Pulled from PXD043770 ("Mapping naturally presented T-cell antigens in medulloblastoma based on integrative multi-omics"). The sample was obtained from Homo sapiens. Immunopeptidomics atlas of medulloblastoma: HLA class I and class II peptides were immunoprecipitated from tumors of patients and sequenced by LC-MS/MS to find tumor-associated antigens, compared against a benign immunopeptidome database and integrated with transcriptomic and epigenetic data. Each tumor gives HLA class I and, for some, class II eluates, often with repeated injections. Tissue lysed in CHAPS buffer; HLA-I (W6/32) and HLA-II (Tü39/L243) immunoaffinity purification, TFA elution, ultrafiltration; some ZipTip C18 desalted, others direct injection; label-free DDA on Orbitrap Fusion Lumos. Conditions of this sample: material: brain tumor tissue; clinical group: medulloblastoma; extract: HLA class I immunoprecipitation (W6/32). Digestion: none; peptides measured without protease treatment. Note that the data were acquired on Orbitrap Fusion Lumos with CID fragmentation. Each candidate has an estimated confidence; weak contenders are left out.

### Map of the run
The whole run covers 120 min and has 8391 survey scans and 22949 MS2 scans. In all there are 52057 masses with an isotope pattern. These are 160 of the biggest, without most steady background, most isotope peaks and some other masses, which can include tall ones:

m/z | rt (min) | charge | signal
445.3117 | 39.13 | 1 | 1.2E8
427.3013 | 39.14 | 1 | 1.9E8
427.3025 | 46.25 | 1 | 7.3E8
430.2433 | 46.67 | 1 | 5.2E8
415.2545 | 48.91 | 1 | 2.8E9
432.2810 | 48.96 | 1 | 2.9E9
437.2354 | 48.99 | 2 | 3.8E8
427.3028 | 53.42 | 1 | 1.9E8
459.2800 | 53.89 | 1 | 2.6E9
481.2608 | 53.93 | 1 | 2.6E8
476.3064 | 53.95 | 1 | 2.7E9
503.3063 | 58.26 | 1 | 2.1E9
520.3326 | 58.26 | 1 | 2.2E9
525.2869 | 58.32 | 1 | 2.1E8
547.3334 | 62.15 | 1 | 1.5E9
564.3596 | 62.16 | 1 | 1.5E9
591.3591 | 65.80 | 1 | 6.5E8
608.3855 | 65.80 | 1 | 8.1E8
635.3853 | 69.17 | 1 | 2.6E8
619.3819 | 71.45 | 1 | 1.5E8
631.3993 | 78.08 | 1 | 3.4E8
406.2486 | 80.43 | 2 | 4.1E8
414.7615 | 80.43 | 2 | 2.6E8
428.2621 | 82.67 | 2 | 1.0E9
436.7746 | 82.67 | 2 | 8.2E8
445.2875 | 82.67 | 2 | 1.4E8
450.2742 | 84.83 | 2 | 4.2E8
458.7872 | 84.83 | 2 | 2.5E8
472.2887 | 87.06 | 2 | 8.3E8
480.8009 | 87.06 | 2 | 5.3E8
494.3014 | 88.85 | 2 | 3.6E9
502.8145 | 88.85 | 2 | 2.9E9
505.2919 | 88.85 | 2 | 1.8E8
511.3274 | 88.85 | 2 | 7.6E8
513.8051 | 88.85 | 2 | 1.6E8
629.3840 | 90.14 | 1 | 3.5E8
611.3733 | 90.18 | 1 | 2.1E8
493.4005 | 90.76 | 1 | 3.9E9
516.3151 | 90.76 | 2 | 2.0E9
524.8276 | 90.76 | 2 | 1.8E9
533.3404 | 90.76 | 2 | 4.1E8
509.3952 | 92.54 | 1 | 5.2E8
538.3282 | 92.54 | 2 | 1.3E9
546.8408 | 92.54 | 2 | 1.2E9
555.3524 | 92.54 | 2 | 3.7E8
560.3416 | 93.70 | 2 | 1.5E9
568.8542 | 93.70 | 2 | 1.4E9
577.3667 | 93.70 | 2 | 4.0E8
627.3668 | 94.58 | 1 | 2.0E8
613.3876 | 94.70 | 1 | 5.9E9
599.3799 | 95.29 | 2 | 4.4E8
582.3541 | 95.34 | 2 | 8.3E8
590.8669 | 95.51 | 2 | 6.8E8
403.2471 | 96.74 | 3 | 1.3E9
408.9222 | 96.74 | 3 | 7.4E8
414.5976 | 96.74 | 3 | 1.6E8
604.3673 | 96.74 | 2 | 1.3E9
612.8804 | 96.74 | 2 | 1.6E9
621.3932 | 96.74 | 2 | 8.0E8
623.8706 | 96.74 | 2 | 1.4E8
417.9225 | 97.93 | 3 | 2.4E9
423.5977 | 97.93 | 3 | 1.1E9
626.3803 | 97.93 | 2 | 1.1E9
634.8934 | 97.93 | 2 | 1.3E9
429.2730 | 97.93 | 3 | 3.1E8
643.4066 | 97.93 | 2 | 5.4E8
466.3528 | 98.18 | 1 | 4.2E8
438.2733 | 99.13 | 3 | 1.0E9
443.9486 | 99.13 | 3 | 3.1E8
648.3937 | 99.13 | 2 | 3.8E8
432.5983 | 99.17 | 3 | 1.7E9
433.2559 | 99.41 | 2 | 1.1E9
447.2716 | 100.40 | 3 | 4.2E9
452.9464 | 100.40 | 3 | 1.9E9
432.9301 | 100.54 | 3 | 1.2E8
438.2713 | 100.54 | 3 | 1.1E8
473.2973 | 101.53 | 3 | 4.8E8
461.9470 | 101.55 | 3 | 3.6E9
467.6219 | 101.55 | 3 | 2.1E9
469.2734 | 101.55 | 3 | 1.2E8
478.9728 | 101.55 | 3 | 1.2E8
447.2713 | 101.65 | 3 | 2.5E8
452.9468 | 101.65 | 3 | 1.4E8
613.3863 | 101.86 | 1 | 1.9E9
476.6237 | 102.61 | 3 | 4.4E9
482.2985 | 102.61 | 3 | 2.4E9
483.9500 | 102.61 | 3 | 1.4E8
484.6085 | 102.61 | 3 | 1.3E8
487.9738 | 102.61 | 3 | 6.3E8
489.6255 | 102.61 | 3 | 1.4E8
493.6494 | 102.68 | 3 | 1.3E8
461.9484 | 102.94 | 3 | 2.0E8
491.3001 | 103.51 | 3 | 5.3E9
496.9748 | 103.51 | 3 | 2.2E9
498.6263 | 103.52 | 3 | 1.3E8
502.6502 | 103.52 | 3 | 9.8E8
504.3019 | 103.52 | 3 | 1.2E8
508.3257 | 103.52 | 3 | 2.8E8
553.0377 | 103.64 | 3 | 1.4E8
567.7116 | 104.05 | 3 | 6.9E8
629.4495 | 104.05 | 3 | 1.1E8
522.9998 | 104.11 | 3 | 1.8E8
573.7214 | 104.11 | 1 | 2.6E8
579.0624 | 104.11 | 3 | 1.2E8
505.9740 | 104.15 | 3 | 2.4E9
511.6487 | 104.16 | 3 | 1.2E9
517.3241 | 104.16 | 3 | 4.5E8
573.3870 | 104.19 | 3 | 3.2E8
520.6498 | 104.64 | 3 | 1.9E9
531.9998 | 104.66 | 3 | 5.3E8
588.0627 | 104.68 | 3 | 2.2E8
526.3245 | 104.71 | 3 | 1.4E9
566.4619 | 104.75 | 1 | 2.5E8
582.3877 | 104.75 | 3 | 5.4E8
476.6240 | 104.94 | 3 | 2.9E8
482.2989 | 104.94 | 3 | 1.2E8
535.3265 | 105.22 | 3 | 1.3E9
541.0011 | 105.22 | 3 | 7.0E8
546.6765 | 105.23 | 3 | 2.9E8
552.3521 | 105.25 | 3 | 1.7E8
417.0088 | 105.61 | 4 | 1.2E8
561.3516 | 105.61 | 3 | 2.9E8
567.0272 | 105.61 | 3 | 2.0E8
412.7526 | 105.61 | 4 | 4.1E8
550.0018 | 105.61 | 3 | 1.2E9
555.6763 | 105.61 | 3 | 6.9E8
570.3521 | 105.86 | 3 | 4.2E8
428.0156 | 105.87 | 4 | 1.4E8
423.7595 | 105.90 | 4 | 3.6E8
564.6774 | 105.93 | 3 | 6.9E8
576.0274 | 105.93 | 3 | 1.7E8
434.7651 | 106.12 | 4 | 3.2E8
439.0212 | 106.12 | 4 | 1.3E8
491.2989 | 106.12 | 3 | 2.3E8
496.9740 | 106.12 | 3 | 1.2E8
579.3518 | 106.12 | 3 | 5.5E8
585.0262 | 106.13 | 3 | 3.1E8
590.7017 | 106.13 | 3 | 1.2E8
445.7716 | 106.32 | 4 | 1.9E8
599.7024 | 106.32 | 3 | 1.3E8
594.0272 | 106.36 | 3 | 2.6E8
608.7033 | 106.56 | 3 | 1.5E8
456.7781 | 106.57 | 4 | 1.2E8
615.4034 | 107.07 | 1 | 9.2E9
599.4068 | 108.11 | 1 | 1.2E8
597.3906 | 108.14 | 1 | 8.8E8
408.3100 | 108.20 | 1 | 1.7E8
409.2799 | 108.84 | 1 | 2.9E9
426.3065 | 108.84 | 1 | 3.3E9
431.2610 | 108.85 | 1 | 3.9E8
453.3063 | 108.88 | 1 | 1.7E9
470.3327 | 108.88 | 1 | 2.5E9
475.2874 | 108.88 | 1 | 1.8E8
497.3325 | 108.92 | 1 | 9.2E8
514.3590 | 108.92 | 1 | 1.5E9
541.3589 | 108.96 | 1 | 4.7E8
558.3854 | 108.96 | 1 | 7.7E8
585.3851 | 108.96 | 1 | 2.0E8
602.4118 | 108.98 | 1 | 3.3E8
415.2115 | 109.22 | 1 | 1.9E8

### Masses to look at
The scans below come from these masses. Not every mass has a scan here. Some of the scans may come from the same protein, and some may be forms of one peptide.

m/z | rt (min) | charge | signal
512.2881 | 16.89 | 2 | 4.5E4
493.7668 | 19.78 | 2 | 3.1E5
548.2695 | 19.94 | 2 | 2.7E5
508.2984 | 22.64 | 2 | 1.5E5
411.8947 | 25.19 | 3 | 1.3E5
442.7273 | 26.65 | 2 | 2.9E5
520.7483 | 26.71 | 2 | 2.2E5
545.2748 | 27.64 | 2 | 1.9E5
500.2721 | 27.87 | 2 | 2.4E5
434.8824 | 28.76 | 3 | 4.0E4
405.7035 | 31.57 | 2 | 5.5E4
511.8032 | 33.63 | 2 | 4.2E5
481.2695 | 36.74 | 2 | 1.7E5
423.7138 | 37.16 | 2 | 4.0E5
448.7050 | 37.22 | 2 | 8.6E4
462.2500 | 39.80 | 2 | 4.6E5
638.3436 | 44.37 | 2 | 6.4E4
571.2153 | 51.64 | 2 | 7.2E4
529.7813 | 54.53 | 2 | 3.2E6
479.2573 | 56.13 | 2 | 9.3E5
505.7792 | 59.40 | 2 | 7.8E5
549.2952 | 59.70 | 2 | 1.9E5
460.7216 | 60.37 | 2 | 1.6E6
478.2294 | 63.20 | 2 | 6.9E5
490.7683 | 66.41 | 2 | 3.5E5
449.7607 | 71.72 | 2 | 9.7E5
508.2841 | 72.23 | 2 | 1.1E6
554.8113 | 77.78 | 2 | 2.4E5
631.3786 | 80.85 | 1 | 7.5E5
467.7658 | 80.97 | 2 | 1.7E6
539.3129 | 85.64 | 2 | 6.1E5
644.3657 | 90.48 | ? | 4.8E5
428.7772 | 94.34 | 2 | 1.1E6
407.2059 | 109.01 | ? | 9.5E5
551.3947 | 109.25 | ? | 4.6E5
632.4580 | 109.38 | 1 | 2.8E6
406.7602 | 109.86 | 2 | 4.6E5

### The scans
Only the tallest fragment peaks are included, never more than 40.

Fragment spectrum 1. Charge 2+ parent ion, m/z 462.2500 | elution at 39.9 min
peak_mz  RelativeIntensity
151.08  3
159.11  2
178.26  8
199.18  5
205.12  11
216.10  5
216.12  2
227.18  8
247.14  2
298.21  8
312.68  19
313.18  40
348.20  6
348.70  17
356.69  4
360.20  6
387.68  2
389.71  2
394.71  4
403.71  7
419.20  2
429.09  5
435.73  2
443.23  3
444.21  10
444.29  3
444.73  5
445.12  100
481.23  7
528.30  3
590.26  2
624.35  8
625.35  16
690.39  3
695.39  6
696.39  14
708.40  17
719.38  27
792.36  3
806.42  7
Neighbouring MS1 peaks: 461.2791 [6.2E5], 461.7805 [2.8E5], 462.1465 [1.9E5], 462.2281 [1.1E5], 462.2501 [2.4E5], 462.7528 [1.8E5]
Fragment assignments: y2 at 205.12; y6 at 708.40; b2 at 216.10; b6 at 719.38; b6 2+ at 360.20; b7 at 806.42; b7 2+ at 403.71; y6-H2O at 690.39; b7-H2O 2+ at 394.71
Sequences that fit:
1. SQYRALSV	90%
From: E3 ubiquitin-protein ligase UBR4 (UBR4, Q5T4S7)

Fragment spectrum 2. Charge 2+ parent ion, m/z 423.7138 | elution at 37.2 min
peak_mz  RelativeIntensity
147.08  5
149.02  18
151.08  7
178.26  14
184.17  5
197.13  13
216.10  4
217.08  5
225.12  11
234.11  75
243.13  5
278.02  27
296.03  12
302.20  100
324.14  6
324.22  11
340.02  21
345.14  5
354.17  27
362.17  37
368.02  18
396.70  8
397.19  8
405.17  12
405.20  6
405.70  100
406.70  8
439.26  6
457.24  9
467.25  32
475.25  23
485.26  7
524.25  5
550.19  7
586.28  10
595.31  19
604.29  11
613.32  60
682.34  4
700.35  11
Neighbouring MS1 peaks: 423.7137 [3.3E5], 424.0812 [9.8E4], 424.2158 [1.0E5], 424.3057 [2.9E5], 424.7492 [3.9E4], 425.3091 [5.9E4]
Fragment assignments: y1 at 147.08; y2 at 234.11; y3 at 362.17; y4 at 475.25; y5 at 604.29; b2 at 243.13; b4 at 485.26; b5 at 613.32; b6 at 700.35; y2-H2O at 216.10; y2-NH3 at 217.08; y3-NH3 at 345.14; y4-H2O at 457.24; y5-H2O at 586.28; b2-H2O at 225.12; b3-H2O at 354.17; b4-H2O at 467.25; b5-H2O at 595.31; b6-H2O at 682.34
Sequences that fit:
1. EIELQSQ	90%

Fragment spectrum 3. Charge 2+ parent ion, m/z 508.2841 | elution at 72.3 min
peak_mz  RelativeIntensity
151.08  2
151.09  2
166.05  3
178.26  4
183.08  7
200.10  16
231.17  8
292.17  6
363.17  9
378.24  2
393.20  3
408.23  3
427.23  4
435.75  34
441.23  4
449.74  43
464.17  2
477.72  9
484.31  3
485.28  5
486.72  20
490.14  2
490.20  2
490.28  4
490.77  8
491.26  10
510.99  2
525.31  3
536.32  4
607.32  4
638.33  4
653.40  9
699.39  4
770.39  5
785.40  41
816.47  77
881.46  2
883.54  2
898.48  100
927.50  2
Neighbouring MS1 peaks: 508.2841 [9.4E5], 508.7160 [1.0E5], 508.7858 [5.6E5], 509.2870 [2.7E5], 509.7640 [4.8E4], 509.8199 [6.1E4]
Fragment assignments: y2 at 231.17; y3 at 378.24; y4 at 525.31; y5 at 653.40; y6 at 816.47; b2 at 200.10; b3 at 363.17; b4 at 491.26; b5 at 638.33; b6 at 785.40; b6 2+ at 393.20; b7 at 898.48; b7 2+ at 449.74; y7-NH3 at 927.50; b2-NH3 at 183.08; b7-NH3 at 881.46; b7-NH3 2+ at 441.23; YK internal at 292.17; FFI internal at 408.23; KFFI internal at 536.32
Sequences that fit:
1. AQYKFFIV	99%
From: Ribonuclease K6 (RNASE6, Q93091)

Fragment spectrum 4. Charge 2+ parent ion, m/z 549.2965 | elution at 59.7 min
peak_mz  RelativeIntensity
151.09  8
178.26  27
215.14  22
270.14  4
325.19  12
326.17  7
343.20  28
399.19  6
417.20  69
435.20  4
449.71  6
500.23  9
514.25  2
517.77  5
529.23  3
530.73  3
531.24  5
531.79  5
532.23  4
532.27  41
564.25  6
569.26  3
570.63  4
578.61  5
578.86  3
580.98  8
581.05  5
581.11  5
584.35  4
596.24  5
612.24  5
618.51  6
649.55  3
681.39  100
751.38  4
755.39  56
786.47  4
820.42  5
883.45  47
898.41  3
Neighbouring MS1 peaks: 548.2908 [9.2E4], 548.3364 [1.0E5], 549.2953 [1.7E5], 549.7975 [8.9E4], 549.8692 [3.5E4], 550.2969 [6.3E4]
Fragment assignments: y2 at 215.14; y3 at 343.20; y6 at 681.39; b4 at 417.20; b5 at 514.25; b7 at 755.39; b8 at 883.45; y3-H2O at 325.19; y3-NH3 at 326.17; b3-H2O at 270.14; b4-H2O at 399.19
Sequences that fit:
1. SSLEPQIQPV	90%
From: RNA-binding protein 34 (RBM34, P42696)

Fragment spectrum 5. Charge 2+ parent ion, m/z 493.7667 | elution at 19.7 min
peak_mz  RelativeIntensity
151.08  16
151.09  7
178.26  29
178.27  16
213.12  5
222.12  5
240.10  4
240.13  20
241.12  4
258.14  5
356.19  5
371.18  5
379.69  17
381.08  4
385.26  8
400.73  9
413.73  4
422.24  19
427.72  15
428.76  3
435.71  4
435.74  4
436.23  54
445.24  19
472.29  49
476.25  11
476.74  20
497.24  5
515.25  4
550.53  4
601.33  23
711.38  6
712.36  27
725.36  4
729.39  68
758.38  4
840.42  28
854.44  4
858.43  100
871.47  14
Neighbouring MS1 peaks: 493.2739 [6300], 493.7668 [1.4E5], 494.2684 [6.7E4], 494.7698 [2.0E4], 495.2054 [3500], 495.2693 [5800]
Fragment assignments: y3 at 385.26; y4 at 472.29; y5 at 601.33; y6 at 729.39; y7 at 858.43; b2 at 258.14; b4 at 515.25; b6 at 758.38; b6 2+ at 379.69; b7 at 871.47; b7 2+ at 436.23; y6-H2O at 711.38; y6-NH3 at 712.36; y6-H2O 2+ at 356.19; y7-H2O at 840.42; b2-H2O at 240.13; b2-NH3 at 241.12; b4-H2O at 497.24; b6-NH3 2+ at 371.18; b7-NH3 at 854.44; b7-NH3 2+ at 427.72
Sequences that fit:
1. KEQESRLP	99%
From: Protein polybromo-1 (PBRM1, Q86U86)

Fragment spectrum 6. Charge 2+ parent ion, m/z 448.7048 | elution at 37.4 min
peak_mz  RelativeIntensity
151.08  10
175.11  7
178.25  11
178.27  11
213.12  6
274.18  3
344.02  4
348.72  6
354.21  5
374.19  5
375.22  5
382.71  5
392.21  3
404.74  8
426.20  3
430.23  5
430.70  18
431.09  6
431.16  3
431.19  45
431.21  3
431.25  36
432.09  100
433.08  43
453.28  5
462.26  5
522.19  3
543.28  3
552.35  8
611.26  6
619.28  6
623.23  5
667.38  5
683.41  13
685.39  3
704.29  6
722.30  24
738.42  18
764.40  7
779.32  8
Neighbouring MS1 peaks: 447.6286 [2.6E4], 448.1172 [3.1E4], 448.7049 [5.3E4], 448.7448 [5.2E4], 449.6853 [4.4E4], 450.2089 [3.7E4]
Fragment assignments: y2 at 175.11; y3 at 274.18; y4 at 375.22; y5 at 462.26; b5 at 522.19; b6 at 623.23; b7 at 722.30; b8 at 779.32; b7-H2O at 704.29
Sequences that fit:
1. AM[Oxidation]DTSTVGV	90%
From: Protein transport protein Sec31A (SEC31A, O94979)
Probably co-isolated: SAADVVVVH (2+), giving y3 at 354.21; y4 at 453.28; b6 at 543.28; y5 at 552.35; y6 at 667.38; y7 at 738.42

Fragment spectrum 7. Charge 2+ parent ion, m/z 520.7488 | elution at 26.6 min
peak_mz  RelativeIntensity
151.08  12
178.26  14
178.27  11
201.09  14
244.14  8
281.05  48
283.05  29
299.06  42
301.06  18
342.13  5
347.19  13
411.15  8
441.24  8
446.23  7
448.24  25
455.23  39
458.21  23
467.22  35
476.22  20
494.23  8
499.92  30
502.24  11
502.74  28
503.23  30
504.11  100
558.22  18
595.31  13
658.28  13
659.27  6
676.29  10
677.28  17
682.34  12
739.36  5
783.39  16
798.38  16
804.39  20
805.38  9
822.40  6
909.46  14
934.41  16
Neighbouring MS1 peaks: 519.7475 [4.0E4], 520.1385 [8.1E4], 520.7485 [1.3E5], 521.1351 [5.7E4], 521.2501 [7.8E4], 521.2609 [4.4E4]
Fragment assignments: y3 at 347.19; y4 at 448.24; y5 at 595.31; y6 at 682.34; y7 at 783.39; b7 at 822.40; b8 2+ at 476.22; y2-H2O at 201.09; b3-NH3 at 342.13; b6-H2O at 676.29; b6-NH3 at 677.28; b7-H2O at 804.39; b7-NH3 at 805.38; b8-NH3 at 934.41; b8-H2O 2+ at 467.22
Sequences that fit:
1. QETSFTKEA	99%
From: Translationally-controlled tumor protein (TPT1, P13693) (or a close relative)

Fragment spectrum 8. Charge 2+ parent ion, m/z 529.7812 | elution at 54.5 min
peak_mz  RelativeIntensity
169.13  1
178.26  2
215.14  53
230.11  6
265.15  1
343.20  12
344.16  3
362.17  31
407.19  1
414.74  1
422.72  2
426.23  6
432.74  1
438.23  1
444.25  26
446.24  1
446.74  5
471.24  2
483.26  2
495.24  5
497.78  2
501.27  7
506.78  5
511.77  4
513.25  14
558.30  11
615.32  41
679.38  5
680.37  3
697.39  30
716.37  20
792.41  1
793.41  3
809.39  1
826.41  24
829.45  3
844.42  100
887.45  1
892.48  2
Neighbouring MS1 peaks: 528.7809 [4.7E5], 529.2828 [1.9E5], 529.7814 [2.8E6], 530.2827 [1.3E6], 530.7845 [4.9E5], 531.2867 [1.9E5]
Fragment assignments: y2 at 215.14; y3 at 362.17; y5 at 558.30; y6 at 615.32; y7 at 716.37; y8 at 829.45; b2 at 230.11; b3 at 343.20; b4 at 444.25; b5 at 501.27; b7 at 697.39; b8 at 844.42; y3-H2O at 344.16; b4-H2O at 426.23; b5-H2O at 483.26; b7-H2O at 679.38; b7-NH3 at 680.37; b8-H2O at 826.41; precursor-CH4SO 2+ at 497.78
Sequences that fit:
1. TQLTGPVM[Oxidation]PV	99%
From: Large ribosomal subunit protein eL13 (RPL13, P26373)

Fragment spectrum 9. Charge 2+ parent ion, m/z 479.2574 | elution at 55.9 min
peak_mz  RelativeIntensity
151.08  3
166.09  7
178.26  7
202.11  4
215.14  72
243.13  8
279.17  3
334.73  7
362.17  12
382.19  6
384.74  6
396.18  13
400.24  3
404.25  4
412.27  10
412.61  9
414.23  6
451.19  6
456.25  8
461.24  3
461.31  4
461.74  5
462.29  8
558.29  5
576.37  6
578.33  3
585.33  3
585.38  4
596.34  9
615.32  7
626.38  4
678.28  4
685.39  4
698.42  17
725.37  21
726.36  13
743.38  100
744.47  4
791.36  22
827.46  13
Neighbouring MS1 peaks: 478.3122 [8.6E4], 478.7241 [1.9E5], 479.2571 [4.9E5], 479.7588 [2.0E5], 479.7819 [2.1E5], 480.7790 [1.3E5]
Against scan 8, the neutral mass is about 101.05 Da lighter. Recurring here: that scan's y2, y3, y5 and y6. Moved by the same mass: scan 8's b7 to 596.34 (b6 here), b8 to 743.38 (b7 here).
Fragment assignments: y2 at 215.14; y3 at 362.17; y4 at 461.24; y5 at 558.29; y6 at 615.32; b6 at 596.34; b7 at 743.38; b6-H2O at 578.33; b7-H2O at 725.37
Sequences that fit:
1. QLTGPVM[Oxidation]PV	99%
From: Large ribosomal subunit protein eL13 (RPL13, P26373)

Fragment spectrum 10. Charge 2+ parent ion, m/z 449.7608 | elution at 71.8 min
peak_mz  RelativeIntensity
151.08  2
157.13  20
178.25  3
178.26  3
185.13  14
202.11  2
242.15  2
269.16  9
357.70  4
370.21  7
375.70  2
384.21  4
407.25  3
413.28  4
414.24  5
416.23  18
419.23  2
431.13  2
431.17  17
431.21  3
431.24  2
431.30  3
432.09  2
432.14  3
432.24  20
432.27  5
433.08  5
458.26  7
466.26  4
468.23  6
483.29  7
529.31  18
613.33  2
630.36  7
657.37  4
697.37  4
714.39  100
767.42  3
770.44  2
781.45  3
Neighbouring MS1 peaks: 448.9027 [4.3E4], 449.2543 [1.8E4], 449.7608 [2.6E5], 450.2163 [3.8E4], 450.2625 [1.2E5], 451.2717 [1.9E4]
Fragment assignments: y2 at 269.16; y3 at 416.23; y4 at 529.31; y5 at 657.37; y6 at 714.39; y6 2+ at 357.70; y7 2+ at 414.24; b2 at 185.13; b3 at 242.15; b4 at 370.21; b5 at 483.29; b6 at 630.36; b7 at 767.42; b7 2+ at 384.21; y6-NH3 at 697.37; b5-NH3 at 466.26; b6-NH3 at 613.33; b7-NH3 2+ at 375.70; a2 at 157.13
Sequences that fit:
1. ALGQLFHI	99%
From: Zyxin (ZYX, Q15942)

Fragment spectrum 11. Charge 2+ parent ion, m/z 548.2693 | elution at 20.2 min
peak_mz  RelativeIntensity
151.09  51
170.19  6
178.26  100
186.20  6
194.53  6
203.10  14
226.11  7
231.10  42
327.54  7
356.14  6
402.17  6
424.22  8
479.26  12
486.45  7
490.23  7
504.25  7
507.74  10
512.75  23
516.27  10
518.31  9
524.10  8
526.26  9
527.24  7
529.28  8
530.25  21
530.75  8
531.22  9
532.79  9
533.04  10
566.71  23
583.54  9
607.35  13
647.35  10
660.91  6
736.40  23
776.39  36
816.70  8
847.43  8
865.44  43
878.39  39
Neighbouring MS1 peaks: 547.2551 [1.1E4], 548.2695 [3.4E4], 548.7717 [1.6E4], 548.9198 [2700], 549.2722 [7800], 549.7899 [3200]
Fragment assignments: y4 at 479.26; y5 at 607.35; y6 at 736.40; y7 at 865.44; b2 at 231.10; b7 at 878.39; y7-H2O at 847.43; y7-H2O 2+ at 424.22; a2 at 203.10; KNFK internal at 518.31
Sequences that fit:
1. TEEEKNFKA	99%
From: Large ribosomal subunit protein eL13 (RPL13, P26373)

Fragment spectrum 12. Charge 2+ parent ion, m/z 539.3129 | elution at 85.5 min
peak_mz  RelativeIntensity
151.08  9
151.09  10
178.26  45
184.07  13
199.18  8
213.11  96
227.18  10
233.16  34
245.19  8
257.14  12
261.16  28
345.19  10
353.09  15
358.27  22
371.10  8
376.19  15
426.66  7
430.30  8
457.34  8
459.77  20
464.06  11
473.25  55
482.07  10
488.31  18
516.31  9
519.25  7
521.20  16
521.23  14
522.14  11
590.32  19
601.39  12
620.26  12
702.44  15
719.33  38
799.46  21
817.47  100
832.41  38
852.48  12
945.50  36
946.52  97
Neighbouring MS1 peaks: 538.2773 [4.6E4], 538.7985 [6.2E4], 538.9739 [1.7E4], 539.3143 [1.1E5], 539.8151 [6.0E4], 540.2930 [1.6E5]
Fragment assignments: y2 at 245.19; y4 at 488.31; y5 at 601.39; y6 at 702.44; y7 at 817.47; b2 at 261.16; b3 at 376.19; b5 at 590.32; b8 at 946.52; y2-H2O at 227.18; y7-H2O at 799.46; a2 at 233.16
Sequences that fit:
1. FLDTLKDLI	99%
From: AP-1 complex subunit beta-1 (AP1B1, Q10567)

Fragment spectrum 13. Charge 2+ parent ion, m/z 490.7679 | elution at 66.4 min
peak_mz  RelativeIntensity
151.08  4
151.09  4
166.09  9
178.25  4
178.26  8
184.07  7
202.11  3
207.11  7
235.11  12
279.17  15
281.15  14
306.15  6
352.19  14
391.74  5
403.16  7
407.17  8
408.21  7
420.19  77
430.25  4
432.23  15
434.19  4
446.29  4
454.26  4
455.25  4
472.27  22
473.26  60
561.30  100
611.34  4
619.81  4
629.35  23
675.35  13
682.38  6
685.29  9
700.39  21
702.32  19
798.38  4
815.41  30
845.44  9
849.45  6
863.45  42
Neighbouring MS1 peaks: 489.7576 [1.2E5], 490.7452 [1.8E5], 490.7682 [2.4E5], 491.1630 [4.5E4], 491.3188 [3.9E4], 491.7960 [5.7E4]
Fragment assignments: y2 at 281.15; y3 at 352.19; b6 at 629.35; b7 at 700.39; b8 at 863.45; b6-H2O at 611.34; b7-H2O at 682.38; b8-H2O at 845.44
Sequences that fit:
1. ILDTSVAYV	90%
From: Kinesin-like protein KIF1B (KIF1B, O60333)
Probably co-isolated: YAANPGQLF (2+), giving y1 at 166.09; b2 at 235.11; y2 at 279.17; b3 at 306.15; b4 at 420.19; y5 at 561.30; y6 at 675.35; b7 at 702.32; b8 at 815.41

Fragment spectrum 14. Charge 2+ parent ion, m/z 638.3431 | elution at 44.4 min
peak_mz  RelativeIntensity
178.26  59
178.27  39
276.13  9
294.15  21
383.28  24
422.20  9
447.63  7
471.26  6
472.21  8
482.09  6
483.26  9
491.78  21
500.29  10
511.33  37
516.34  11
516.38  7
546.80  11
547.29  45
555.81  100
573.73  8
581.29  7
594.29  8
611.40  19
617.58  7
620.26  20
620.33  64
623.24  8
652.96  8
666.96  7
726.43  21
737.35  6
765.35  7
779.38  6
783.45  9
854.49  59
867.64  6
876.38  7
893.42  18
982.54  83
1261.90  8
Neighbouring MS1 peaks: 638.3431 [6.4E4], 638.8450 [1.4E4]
Fragment assignments: y2 at 294.15; y3 at 422.20; y7 at 765.35; y8 at 893.42; b3 at 383.28; b4 at 511.33; b6 at 726.43; b7 at 783.45; b8 at 854.49; b9 at 982.54; b9 2+ at 491.78; b10 2+ at 555.81; y2-H2O at 276.13; y8-NH3 at 876.38; b9-NH3 2+ at 483.26; b10-H2O 2+ at 546.80; b10-NH3 2+ at 547.29
Sequences that fit:
1. RLLQQSGAQQF	99%
From: UAP56-interacting factor (FYTTD1, Q96QD9)

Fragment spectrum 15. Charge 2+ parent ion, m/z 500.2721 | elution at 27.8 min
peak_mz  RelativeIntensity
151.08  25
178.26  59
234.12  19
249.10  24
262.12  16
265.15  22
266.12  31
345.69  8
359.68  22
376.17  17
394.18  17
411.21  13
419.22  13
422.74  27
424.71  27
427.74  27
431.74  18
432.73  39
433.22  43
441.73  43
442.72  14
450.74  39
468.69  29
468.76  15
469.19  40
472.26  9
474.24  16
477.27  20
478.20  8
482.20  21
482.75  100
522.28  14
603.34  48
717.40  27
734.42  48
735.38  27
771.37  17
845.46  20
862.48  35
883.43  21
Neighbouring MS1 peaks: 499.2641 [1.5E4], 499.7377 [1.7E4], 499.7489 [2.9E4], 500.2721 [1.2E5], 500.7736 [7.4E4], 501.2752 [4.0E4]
Fragment assignments: y2 at 265.15; y6 at 734.42; y7 at 862.48; y7 2+ at 431.74; b2 at 266.12; b3 at 394.18; b4 at 522.28; b6 at 735.38; b7 2+ at 441.73; y6-NH3 at 717.40; y7-NH3 at 845.46; b2-NH3 at 249.10; b3-H2O at 376.17; b5-H2O at 603.34; b6-NH3 2+ at 359.68; b7-H2O 2+ at 432.73; b7-NH3 2+ at 433.22; NF-CO internal at 234.12; NF internal at 262.12
Sequences that fit:
1. HQQKVNFV	99%
From: Friend leukemia integration 1 transcription factor (FLI1, Q01543)

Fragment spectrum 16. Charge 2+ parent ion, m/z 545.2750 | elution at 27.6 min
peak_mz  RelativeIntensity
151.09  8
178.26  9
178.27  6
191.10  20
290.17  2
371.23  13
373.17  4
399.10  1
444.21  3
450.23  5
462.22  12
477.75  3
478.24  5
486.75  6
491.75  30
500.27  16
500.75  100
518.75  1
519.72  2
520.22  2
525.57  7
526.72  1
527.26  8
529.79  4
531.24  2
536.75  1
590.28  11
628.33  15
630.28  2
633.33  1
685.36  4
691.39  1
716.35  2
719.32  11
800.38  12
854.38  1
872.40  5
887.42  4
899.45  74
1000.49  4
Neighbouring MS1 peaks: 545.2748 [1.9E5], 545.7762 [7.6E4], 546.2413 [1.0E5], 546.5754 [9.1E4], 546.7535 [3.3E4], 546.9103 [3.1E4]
Fragment assignments: y2 at 191.10; y3 at 290.17; y5 at 462.22; y6 at 590.28; y7 at 719.32; b3 at 371.23; b4 at 500.27; b5 at 628.33; b6 at 685.36; b7 at 800.38; b8 at 899.45; b8 2+ at 450.23; b9 at 1000.49; b9 2+ at 500.75; y5-H2O at 444.21; b9-H2O 2+ at 491.75; GDVT internal at 373.17
Sequences that fit:
1. KEIEQGDVTA	99%
From: Sorting nexin-19 (SNX19, Q92543)

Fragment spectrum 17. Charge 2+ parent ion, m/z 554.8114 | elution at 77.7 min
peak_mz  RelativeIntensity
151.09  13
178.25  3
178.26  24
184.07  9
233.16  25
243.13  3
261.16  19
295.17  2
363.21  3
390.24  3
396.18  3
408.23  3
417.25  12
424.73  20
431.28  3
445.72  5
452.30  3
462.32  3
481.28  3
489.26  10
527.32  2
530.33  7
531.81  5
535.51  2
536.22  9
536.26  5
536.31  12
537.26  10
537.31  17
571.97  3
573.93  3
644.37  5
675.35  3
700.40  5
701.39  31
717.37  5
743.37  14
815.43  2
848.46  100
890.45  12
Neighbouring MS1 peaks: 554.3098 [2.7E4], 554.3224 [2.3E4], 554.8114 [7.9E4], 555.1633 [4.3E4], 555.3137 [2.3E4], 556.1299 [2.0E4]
Fragment assignments: y3 at 417.25; y4 at 530.33; y5 at 644.37; y6 at 701.39; y8 2+ at 481.28; b2 at 261.16; b3 at 408.23; b8 2+ at 489.26; y2-H2O at 243.13; b6-NH3 at 675.35; a2 at 233.16
Sequences that fit:
1. FLFGNIREL	99%
From: Probable guanine nucleotide exchange factor MCF2L2 (MCF2L2, Q86YR7)

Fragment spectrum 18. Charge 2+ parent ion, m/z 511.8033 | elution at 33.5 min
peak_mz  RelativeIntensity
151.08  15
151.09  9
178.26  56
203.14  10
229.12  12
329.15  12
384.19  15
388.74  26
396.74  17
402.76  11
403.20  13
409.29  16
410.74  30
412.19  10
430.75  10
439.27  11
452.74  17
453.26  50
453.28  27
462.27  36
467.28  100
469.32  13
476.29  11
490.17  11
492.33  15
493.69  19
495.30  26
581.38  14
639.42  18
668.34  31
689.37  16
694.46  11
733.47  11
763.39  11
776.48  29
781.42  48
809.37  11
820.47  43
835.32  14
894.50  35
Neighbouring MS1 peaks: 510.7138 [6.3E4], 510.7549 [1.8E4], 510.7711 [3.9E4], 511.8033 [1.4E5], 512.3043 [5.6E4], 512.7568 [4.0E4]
Fragment assignments: y2 at 203.14; y4 at 453.28; y5 at 581.38; y6 at 694.46; y8 2+ at 476.29; b3 at 329.15; b7 at 820.47; b7 2+ at 410.74; b8 2+ at 467.28; b6-H2O at 689.37; IKHI internal at 492.33
Sequences that fit:
1. AEQIKHILA	98%
From: Translationally-controlled tumor protein (TPT1, P13693) (or a close relative)
Probably co-isolated: KLIGQVHEV (2+), giving y3 at 384.19; b6 at 639.42; y6 at 668.34; b7 at 776.48; y7 at 781.42; y8 at 894.50

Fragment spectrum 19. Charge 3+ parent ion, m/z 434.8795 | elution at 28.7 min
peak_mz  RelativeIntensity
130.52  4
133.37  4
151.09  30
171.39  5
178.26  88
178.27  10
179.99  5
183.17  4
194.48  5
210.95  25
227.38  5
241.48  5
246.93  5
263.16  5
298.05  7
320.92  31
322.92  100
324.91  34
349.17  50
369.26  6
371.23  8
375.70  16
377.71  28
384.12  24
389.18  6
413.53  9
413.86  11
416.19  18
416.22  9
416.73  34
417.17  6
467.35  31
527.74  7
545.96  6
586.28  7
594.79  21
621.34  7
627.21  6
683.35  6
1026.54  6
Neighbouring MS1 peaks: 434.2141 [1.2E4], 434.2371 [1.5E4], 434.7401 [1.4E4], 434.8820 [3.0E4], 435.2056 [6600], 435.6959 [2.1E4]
Fragment assignments: none made
Sequences that fit: none found

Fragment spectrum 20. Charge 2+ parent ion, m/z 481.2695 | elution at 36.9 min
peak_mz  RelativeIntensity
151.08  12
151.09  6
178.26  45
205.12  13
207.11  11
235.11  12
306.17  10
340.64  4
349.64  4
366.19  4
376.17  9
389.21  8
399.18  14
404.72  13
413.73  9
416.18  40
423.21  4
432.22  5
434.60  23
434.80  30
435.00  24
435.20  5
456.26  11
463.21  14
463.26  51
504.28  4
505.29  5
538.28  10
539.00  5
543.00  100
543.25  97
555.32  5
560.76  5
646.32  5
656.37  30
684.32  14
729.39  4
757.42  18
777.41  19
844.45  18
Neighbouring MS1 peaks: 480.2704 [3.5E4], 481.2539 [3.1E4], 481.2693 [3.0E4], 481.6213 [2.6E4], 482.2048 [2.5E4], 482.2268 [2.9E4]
Fragment assignments: y2 at 205.12; y3 at 306.17; y7 at 777.41; y7 2+ at 389.21; b4 at 456.26; b5 at 555.32; b6 at 656.37; b7 at 757.42; b8 at 844.45; b8-H2O 2+ at 413.73
Sequences that fit:
1. AIDRVTTSV	99%
From: Leucine-rich repeat-containing protein 1 (LRRC1, Q9BTT6)

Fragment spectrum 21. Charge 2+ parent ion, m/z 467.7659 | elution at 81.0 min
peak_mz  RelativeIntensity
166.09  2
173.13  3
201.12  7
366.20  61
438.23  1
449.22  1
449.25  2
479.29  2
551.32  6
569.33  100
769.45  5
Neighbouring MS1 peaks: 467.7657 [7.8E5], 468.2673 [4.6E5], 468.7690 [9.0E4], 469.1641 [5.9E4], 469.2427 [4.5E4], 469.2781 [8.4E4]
Fragment assignments: y1 at 166.09; y3 at 366.20; y4 at 479.29; b6 at 569.33; b8 at 769.45; b5-H2O at 438.23; b6-H2O at 551.32; TV-CO internal at 173.13; TV internal at 201.12
Sequences that fit:
1. ASSPLITVF	90%
From: BOS complex subunit NOMO1 (NOMO1, Q15155) (or a close relative)

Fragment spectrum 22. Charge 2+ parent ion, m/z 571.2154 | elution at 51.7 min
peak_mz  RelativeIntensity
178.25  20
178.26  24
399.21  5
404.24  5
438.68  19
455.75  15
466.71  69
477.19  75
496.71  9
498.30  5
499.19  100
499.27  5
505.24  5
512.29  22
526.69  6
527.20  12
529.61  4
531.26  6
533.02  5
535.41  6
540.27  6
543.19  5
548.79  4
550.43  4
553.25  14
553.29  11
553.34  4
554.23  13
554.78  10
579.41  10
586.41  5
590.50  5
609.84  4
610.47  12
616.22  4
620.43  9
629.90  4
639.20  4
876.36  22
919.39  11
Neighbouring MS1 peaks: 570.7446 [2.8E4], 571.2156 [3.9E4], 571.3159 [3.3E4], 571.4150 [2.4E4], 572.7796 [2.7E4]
Fragment assignments: none made
Sequences that fit: none found

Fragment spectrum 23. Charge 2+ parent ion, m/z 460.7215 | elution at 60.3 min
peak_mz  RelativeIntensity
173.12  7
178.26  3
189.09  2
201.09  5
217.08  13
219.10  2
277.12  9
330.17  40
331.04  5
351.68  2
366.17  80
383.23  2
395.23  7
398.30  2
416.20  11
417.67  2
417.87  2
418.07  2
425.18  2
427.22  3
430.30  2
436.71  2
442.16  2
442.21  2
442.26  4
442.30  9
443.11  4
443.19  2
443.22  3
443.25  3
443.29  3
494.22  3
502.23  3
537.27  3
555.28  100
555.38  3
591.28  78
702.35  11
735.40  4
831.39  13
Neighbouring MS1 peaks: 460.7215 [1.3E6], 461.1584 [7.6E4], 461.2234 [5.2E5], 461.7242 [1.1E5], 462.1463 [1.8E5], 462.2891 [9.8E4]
Fragment assignments: y2 at 219.10; y3 at 366.17; y5 at 494.22; y6 at 591.28; b2 at 217.08; b3 at 330.17; b4 at 427.22; b6 at 555.28; b7 at 702.35; b8 at 831.39; y2-H2O at 201.09; b6-H2O at 537.27; a2 at 189.09; FE internal at 277.12; PGAFE internal at 502.23
Sequences that fit:
1. SELPGAFEA	99%
From: Calpain small subunit 1 (CAPNS1, P04632)

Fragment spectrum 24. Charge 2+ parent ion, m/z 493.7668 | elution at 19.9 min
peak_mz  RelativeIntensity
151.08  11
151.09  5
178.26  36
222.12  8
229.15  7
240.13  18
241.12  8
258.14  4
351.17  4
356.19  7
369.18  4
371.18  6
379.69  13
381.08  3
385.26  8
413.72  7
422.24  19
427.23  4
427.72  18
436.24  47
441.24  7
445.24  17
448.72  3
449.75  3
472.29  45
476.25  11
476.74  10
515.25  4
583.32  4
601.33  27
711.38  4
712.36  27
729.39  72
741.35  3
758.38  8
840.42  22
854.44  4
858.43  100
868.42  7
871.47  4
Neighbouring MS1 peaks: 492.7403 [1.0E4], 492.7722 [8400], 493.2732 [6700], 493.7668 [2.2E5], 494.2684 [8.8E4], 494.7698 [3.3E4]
The same precursor as scan 5 and at about the same time. Recurring here: scan 5's b6 2+, b7, b7 2+, y3, y4, y5, y6 and y7.
Fragment assignments: y2 at 229.15; y3 at 385.26; y4 at 472.29; y5 at 601.33; y6 at 729.39; y7 at 858.43; b2 at 258.14; b4 at 515.25; b6 at 758.38; b6 2+ at 379.69; b7 at 871.47; b7 2+ at 436.24; y5-H2O at 583.32; y6-H2O at 711.38; y6-NH3 at 712.36; y6-H2O 2+ at 356.19; y7-H2O at 840.42; b2-H2O at 240.13; b2-NH3 at 241.12; b3-NH3 at 369.18; b6-NH3 at 741.35; b6-NH3 2+ at 371.18; b7-NH3 at 854.44; b7-H2O 2+ at 427.23; b7-NH3 2+ at 427.72
Sequences that fit:
1. KEQESRLP	99%
From: Protein polybromo-1 (PBRM1, Q86U86)

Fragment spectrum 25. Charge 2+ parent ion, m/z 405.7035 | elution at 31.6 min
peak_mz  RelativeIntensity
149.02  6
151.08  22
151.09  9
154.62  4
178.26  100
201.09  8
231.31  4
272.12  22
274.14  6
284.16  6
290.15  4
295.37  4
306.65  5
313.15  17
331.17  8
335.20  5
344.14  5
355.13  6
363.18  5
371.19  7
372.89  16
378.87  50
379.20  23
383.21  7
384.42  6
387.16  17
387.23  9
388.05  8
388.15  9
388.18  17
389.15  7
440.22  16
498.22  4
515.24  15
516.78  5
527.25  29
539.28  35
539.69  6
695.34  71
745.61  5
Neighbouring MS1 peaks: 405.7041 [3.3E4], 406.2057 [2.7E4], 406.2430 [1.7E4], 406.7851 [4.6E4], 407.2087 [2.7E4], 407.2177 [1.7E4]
Fragment assignments: y3 at 284.16; y4 at 371.19; y6 at 539.28; b2 at 201.09; b3 at 272.12; b5 at 440.22; b6 at 527.25; b8 at 695.34
Sequences that fit:
1. AEAPASPAP	98%
From: Forkhead box protein O3 (FOXO3, O43524) (or a close relative)

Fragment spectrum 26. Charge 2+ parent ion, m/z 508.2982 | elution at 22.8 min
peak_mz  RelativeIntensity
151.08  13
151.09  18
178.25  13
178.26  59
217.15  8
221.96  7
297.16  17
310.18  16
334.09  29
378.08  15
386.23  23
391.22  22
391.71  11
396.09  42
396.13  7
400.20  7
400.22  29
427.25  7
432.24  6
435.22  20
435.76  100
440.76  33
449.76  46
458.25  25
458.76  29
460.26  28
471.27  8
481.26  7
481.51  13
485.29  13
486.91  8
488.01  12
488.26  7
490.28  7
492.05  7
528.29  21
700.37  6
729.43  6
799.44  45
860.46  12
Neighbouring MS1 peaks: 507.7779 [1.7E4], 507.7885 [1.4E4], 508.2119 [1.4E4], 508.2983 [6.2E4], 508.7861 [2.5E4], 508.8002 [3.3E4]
Fragment assignments: y2 at 217.15; b3 at 400.20; b4 at 528.29; b6 at 700.37; b7 at 799.44; b7 2+ at 400.22; b8 2+ at 449.76; b7-H2O 2+ at 391.22; b7-NH3 2+ at 391.71; b8-H2O 2+ at 440.76
Sequences that fit:
1. RENKTAVVV	99%
From: Large ribosomal subunit protein eL18 (RPL18, Q07020)

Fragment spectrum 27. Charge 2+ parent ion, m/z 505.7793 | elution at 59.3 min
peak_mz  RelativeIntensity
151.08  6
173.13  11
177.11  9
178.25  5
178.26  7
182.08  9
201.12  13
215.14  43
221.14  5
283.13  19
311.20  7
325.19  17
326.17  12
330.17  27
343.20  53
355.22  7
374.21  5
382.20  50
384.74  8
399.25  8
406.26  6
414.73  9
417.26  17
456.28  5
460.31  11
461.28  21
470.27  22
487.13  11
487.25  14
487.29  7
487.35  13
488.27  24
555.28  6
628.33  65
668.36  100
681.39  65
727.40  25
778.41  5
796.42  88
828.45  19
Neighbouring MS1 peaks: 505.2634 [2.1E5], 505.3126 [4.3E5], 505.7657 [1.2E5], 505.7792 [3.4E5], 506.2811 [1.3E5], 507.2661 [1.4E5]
Against scan 4, this peptide measures about 87.03 Da lighter. Recurring here: scan 4's y2, y3 and y6. Moved by the same mass: that scan's b4 to 330.17 (b3 here), b7 to 668.36 (b6 here), b8 to 796.42 (b7 here).
Fragment assignments: y2 at 215.14; y3 at 343.20; y4 at 456.28; y6 at 681.39; b2 at 201.12; b3 at 330.17; b5 at 555.28; b6 at 668.36; b7 at 796.42; y3-H2O at 325.19; y3-NH3 at 326.17; b7-H2O at 778.41; a2 at 173.13
Sequences that fit:
1. SLEPQIQPV	99%
From: RNA-binding protein 34 (RBM34, P42696)

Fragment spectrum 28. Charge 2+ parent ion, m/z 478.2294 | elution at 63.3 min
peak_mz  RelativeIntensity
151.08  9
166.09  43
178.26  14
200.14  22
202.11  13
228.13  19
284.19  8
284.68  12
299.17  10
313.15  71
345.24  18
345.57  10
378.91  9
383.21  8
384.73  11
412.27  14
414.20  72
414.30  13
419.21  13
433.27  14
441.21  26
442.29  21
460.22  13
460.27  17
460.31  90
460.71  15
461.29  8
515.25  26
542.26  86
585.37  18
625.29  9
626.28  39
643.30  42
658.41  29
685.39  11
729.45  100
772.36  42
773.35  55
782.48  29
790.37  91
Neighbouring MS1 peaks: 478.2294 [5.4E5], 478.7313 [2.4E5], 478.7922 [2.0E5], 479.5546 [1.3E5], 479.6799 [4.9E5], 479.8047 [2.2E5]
Fragment assignments: y1 at 166.09; y2 at 313.15; y4 at 441.21; y5 at 542.26; b4 at 414.20; b5 at 515.25; b7 at 643.30; b8 at 790.37; b7-H2O at 625.29; b7-NH3 at 626.28; b8-H2O at 772.36; b8-NH3 at 773.35
Sequences that fit:
1. VANETGAFF	99%
From: Transitional endoplasmic reticulum ATPase (VCP, P55072)

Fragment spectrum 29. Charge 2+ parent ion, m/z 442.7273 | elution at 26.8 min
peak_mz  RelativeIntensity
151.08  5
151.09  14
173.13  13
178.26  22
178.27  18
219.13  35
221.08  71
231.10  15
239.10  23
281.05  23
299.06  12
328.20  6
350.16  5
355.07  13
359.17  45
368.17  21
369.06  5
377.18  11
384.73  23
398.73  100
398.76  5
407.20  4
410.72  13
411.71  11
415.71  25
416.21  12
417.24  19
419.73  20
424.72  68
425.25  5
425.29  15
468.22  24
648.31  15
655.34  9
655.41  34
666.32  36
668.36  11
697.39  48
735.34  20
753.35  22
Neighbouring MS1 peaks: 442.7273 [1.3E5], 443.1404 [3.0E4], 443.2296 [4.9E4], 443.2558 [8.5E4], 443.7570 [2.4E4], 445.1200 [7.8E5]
Fragment assignments: y2 at 219.13; y4 at 417.24; y6 at 655.34; b4 at 468.22; b6 at 666.32; b7 at 753.35; b7 2+ at 377.18; b6-H2O at 648.31; b7-H2O at 735.34; b7-H2O 2+ at 368.17
Sequences that fit:
1. TQHTPTSI	80%
2. GNPAQPTSL	15%
Different peptides fit this precursor.
From: Histone-lysine N-methyltransferase SETD5 (SETD5, Q9C0A6), if the peptide is right

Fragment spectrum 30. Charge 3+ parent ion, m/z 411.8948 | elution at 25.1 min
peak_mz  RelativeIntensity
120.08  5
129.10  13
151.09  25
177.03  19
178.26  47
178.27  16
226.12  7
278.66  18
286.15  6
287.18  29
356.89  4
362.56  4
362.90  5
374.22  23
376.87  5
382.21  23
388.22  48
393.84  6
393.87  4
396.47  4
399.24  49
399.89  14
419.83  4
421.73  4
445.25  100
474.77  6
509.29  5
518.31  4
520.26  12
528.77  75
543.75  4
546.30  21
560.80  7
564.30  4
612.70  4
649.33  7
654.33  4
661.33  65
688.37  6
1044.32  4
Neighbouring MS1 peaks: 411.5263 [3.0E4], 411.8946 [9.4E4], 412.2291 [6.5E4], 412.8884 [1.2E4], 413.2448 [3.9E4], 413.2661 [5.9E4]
Fragment assignments: y3 at 374.22; y4 at 445.25; y5 2+ at 287.18; y6 at 688.37; y8 2+ at 474.77; b2 at 286.15; b3 at 399.24; b4 at 546.30; b5 at 661.33; y5-NH3 2+ at 278.66; b3-NH3 at 382.21; b7-H2O 2+ at 421.73; b9-NH3 2+ at 564.30; a4 at 518.31; immonium F at 120.08
Sequences that fit:
1. REIFDKARQA	99%
From: Transitional endoplasmic reticulum ATPase (VCP, P55072)

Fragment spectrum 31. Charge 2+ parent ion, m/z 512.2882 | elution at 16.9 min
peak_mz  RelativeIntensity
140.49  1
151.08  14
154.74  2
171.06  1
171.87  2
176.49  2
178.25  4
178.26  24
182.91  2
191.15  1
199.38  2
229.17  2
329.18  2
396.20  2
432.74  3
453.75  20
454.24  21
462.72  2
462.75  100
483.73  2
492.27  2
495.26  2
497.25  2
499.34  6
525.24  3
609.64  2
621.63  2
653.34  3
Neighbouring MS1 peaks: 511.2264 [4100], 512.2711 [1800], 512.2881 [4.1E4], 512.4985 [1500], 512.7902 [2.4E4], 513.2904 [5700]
Fragment assignments: y4 at 499.34; b3 at 396.20; b4 at 525.24; b5 at 653.34; b7 2+ at 453.75; a4 at 497.25
Sequences that fit:
1. [Gln->pyro-Glu]-QQREKPRV	90%
From: Zyxin (ZYX, Q15942)

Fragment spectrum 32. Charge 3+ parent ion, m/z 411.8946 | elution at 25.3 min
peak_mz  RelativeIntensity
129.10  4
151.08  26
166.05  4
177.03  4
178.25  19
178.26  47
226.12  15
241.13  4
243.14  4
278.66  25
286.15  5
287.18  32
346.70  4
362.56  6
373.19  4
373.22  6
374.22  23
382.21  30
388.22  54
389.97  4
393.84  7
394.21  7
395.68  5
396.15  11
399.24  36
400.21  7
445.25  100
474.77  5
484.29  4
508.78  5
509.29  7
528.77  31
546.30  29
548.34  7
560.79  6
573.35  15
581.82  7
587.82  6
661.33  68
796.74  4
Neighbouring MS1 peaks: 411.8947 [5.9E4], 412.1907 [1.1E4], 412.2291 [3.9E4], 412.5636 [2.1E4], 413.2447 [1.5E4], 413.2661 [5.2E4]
Same precursor as scan 30 and at about the same time. Shared peaks include scan 30's b2, b3, b4, b5, y3, y4, y5 2+ and y8 2+.
Fragment assignments: y3 at 374.22; y4 at 445.25; y5 at 573.35; y5 2+ at 287.18; y8 2+ at 474.77; b2 at 286.15; b3 at 399.24; b4 at 546.30; b5 at 661.33; b8 2+ at 508.78; y5-NH3 2+ at 278.66; b3-NH3 at 382.21; b8 2+ isotope at 509.29
Sequences that fit:
1. REIFDKARQA	99%
From: Transitional endoplasmic reticulum ATPase (VCP, P55072)

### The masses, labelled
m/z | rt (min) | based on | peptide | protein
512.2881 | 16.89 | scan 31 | [Gln->pyro-Glu]-QQREKPRV | ZYX
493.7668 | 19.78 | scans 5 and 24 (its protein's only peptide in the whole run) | KEQESRLP | PBRM1 (rests on one peptide)
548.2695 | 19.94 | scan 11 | TEEEKNFKA | RPL13
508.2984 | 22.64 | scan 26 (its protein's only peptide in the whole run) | RENKTAVVV | RPL18 (rests on one peptide)
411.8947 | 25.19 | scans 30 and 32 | REIFDKARQA | VCP
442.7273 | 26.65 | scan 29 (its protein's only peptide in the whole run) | TQHTPTSI (uncertain) | SETD5, if the peptide is right (rests on one peptide)
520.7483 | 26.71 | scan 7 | QETSFTKEA | TPT1 (or a close relative)
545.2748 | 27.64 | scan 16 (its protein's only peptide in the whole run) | KEIEQGDVTA | SNX19 (rests on one peptide)
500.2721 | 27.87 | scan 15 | HQQKVNFV | FLI1
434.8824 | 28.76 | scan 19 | unlabelled | -
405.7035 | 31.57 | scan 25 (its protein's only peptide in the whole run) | AEAPASPAP | FOXO3 (or a close relative) (rests on one peptide)
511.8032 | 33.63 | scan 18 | AEQIKHILA | TPT1 (or a close relative)
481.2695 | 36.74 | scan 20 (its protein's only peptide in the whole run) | AIDRVTTSV | LRRC1 (rests on one peptide)
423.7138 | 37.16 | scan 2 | EIELQSQ | -
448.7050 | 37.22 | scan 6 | AM[Oxidation]DTSTVGV | SEC31A
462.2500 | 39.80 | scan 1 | SQYRALSV | UBR4
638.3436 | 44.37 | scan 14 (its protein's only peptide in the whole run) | RLLQQSGAQQF | FYTTD1 (rests on one peptide)
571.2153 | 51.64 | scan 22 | unlabelled | -
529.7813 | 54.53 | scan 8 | TQLTGPVM[Oxidation]PV | RPL13
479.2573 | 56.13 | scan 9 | QLTGPVM[Oxidation]PV | RPL13
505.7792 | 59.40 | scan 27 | SLEPQIQPV | RBM34
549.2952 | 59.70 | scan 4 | SSLEPQIQPV | RBM34
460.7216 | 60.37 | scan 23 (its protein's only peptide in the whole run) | SELPGAFEA | CAPNS1 (rests on one peptide)
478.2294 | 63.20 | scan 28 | VANETGAFF | VCP
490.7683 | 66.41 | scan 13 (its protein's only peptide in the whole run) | ILDTSVAYV | KIF1B (rests on one peptide)
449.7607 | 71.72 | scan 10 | ALGQLFHI | ZYX
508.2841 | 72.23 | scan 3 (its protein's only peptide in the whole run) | AQYKFFIV | RNASE6 (rests on one peptide)
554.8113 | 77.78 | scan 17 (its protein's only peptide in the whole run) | FLFGNIREL | MCF2L2 (rests on one peptide)
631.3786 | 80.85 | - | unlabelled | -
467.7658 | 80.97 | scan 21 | ASSPLITVF | NOMO1 (or a close relative)
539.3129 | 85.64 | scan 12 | FLDTLKDLI | AP1B1
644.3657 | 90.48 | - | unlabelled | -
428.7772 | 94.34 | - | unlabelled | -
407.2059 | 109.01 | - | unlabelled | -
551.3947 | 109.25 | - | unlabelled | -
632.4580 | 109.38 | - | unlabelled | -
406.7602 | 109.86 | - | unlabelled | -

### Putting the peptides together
- Scans 4 and 27: 2 peptides of RNA-binding protein 34 (RBM34, P42696). These scans cover residues 61-70 of its 430 residues.
- Scans 7 and 18: 2 peptides of Translationally-controlled tumor protein (TPT1, P13693). These scans cover residues 79-87 and 119-127 of its 172 residues. Each could also come from a close relative.
- Scans 8, 9 and 11: 3 peptides of Large ribosomal subunit protein eL13 (RPL13, P26373). These scans cover residues 148-157 and 170-178 of its 211 residues.
- Scans 10 and 31: 2 peptides of Zyxin (ZYX, Q15942). These scans cover residues 318-325 and 400-407 of its 572 residues.
- Scans 28, 30 and 32: 2 peptides of Transitional endoplasmic reticulum ATPase (VCP, P55072). These scans cover residues 258-266 and 560-569 of its 806 residues.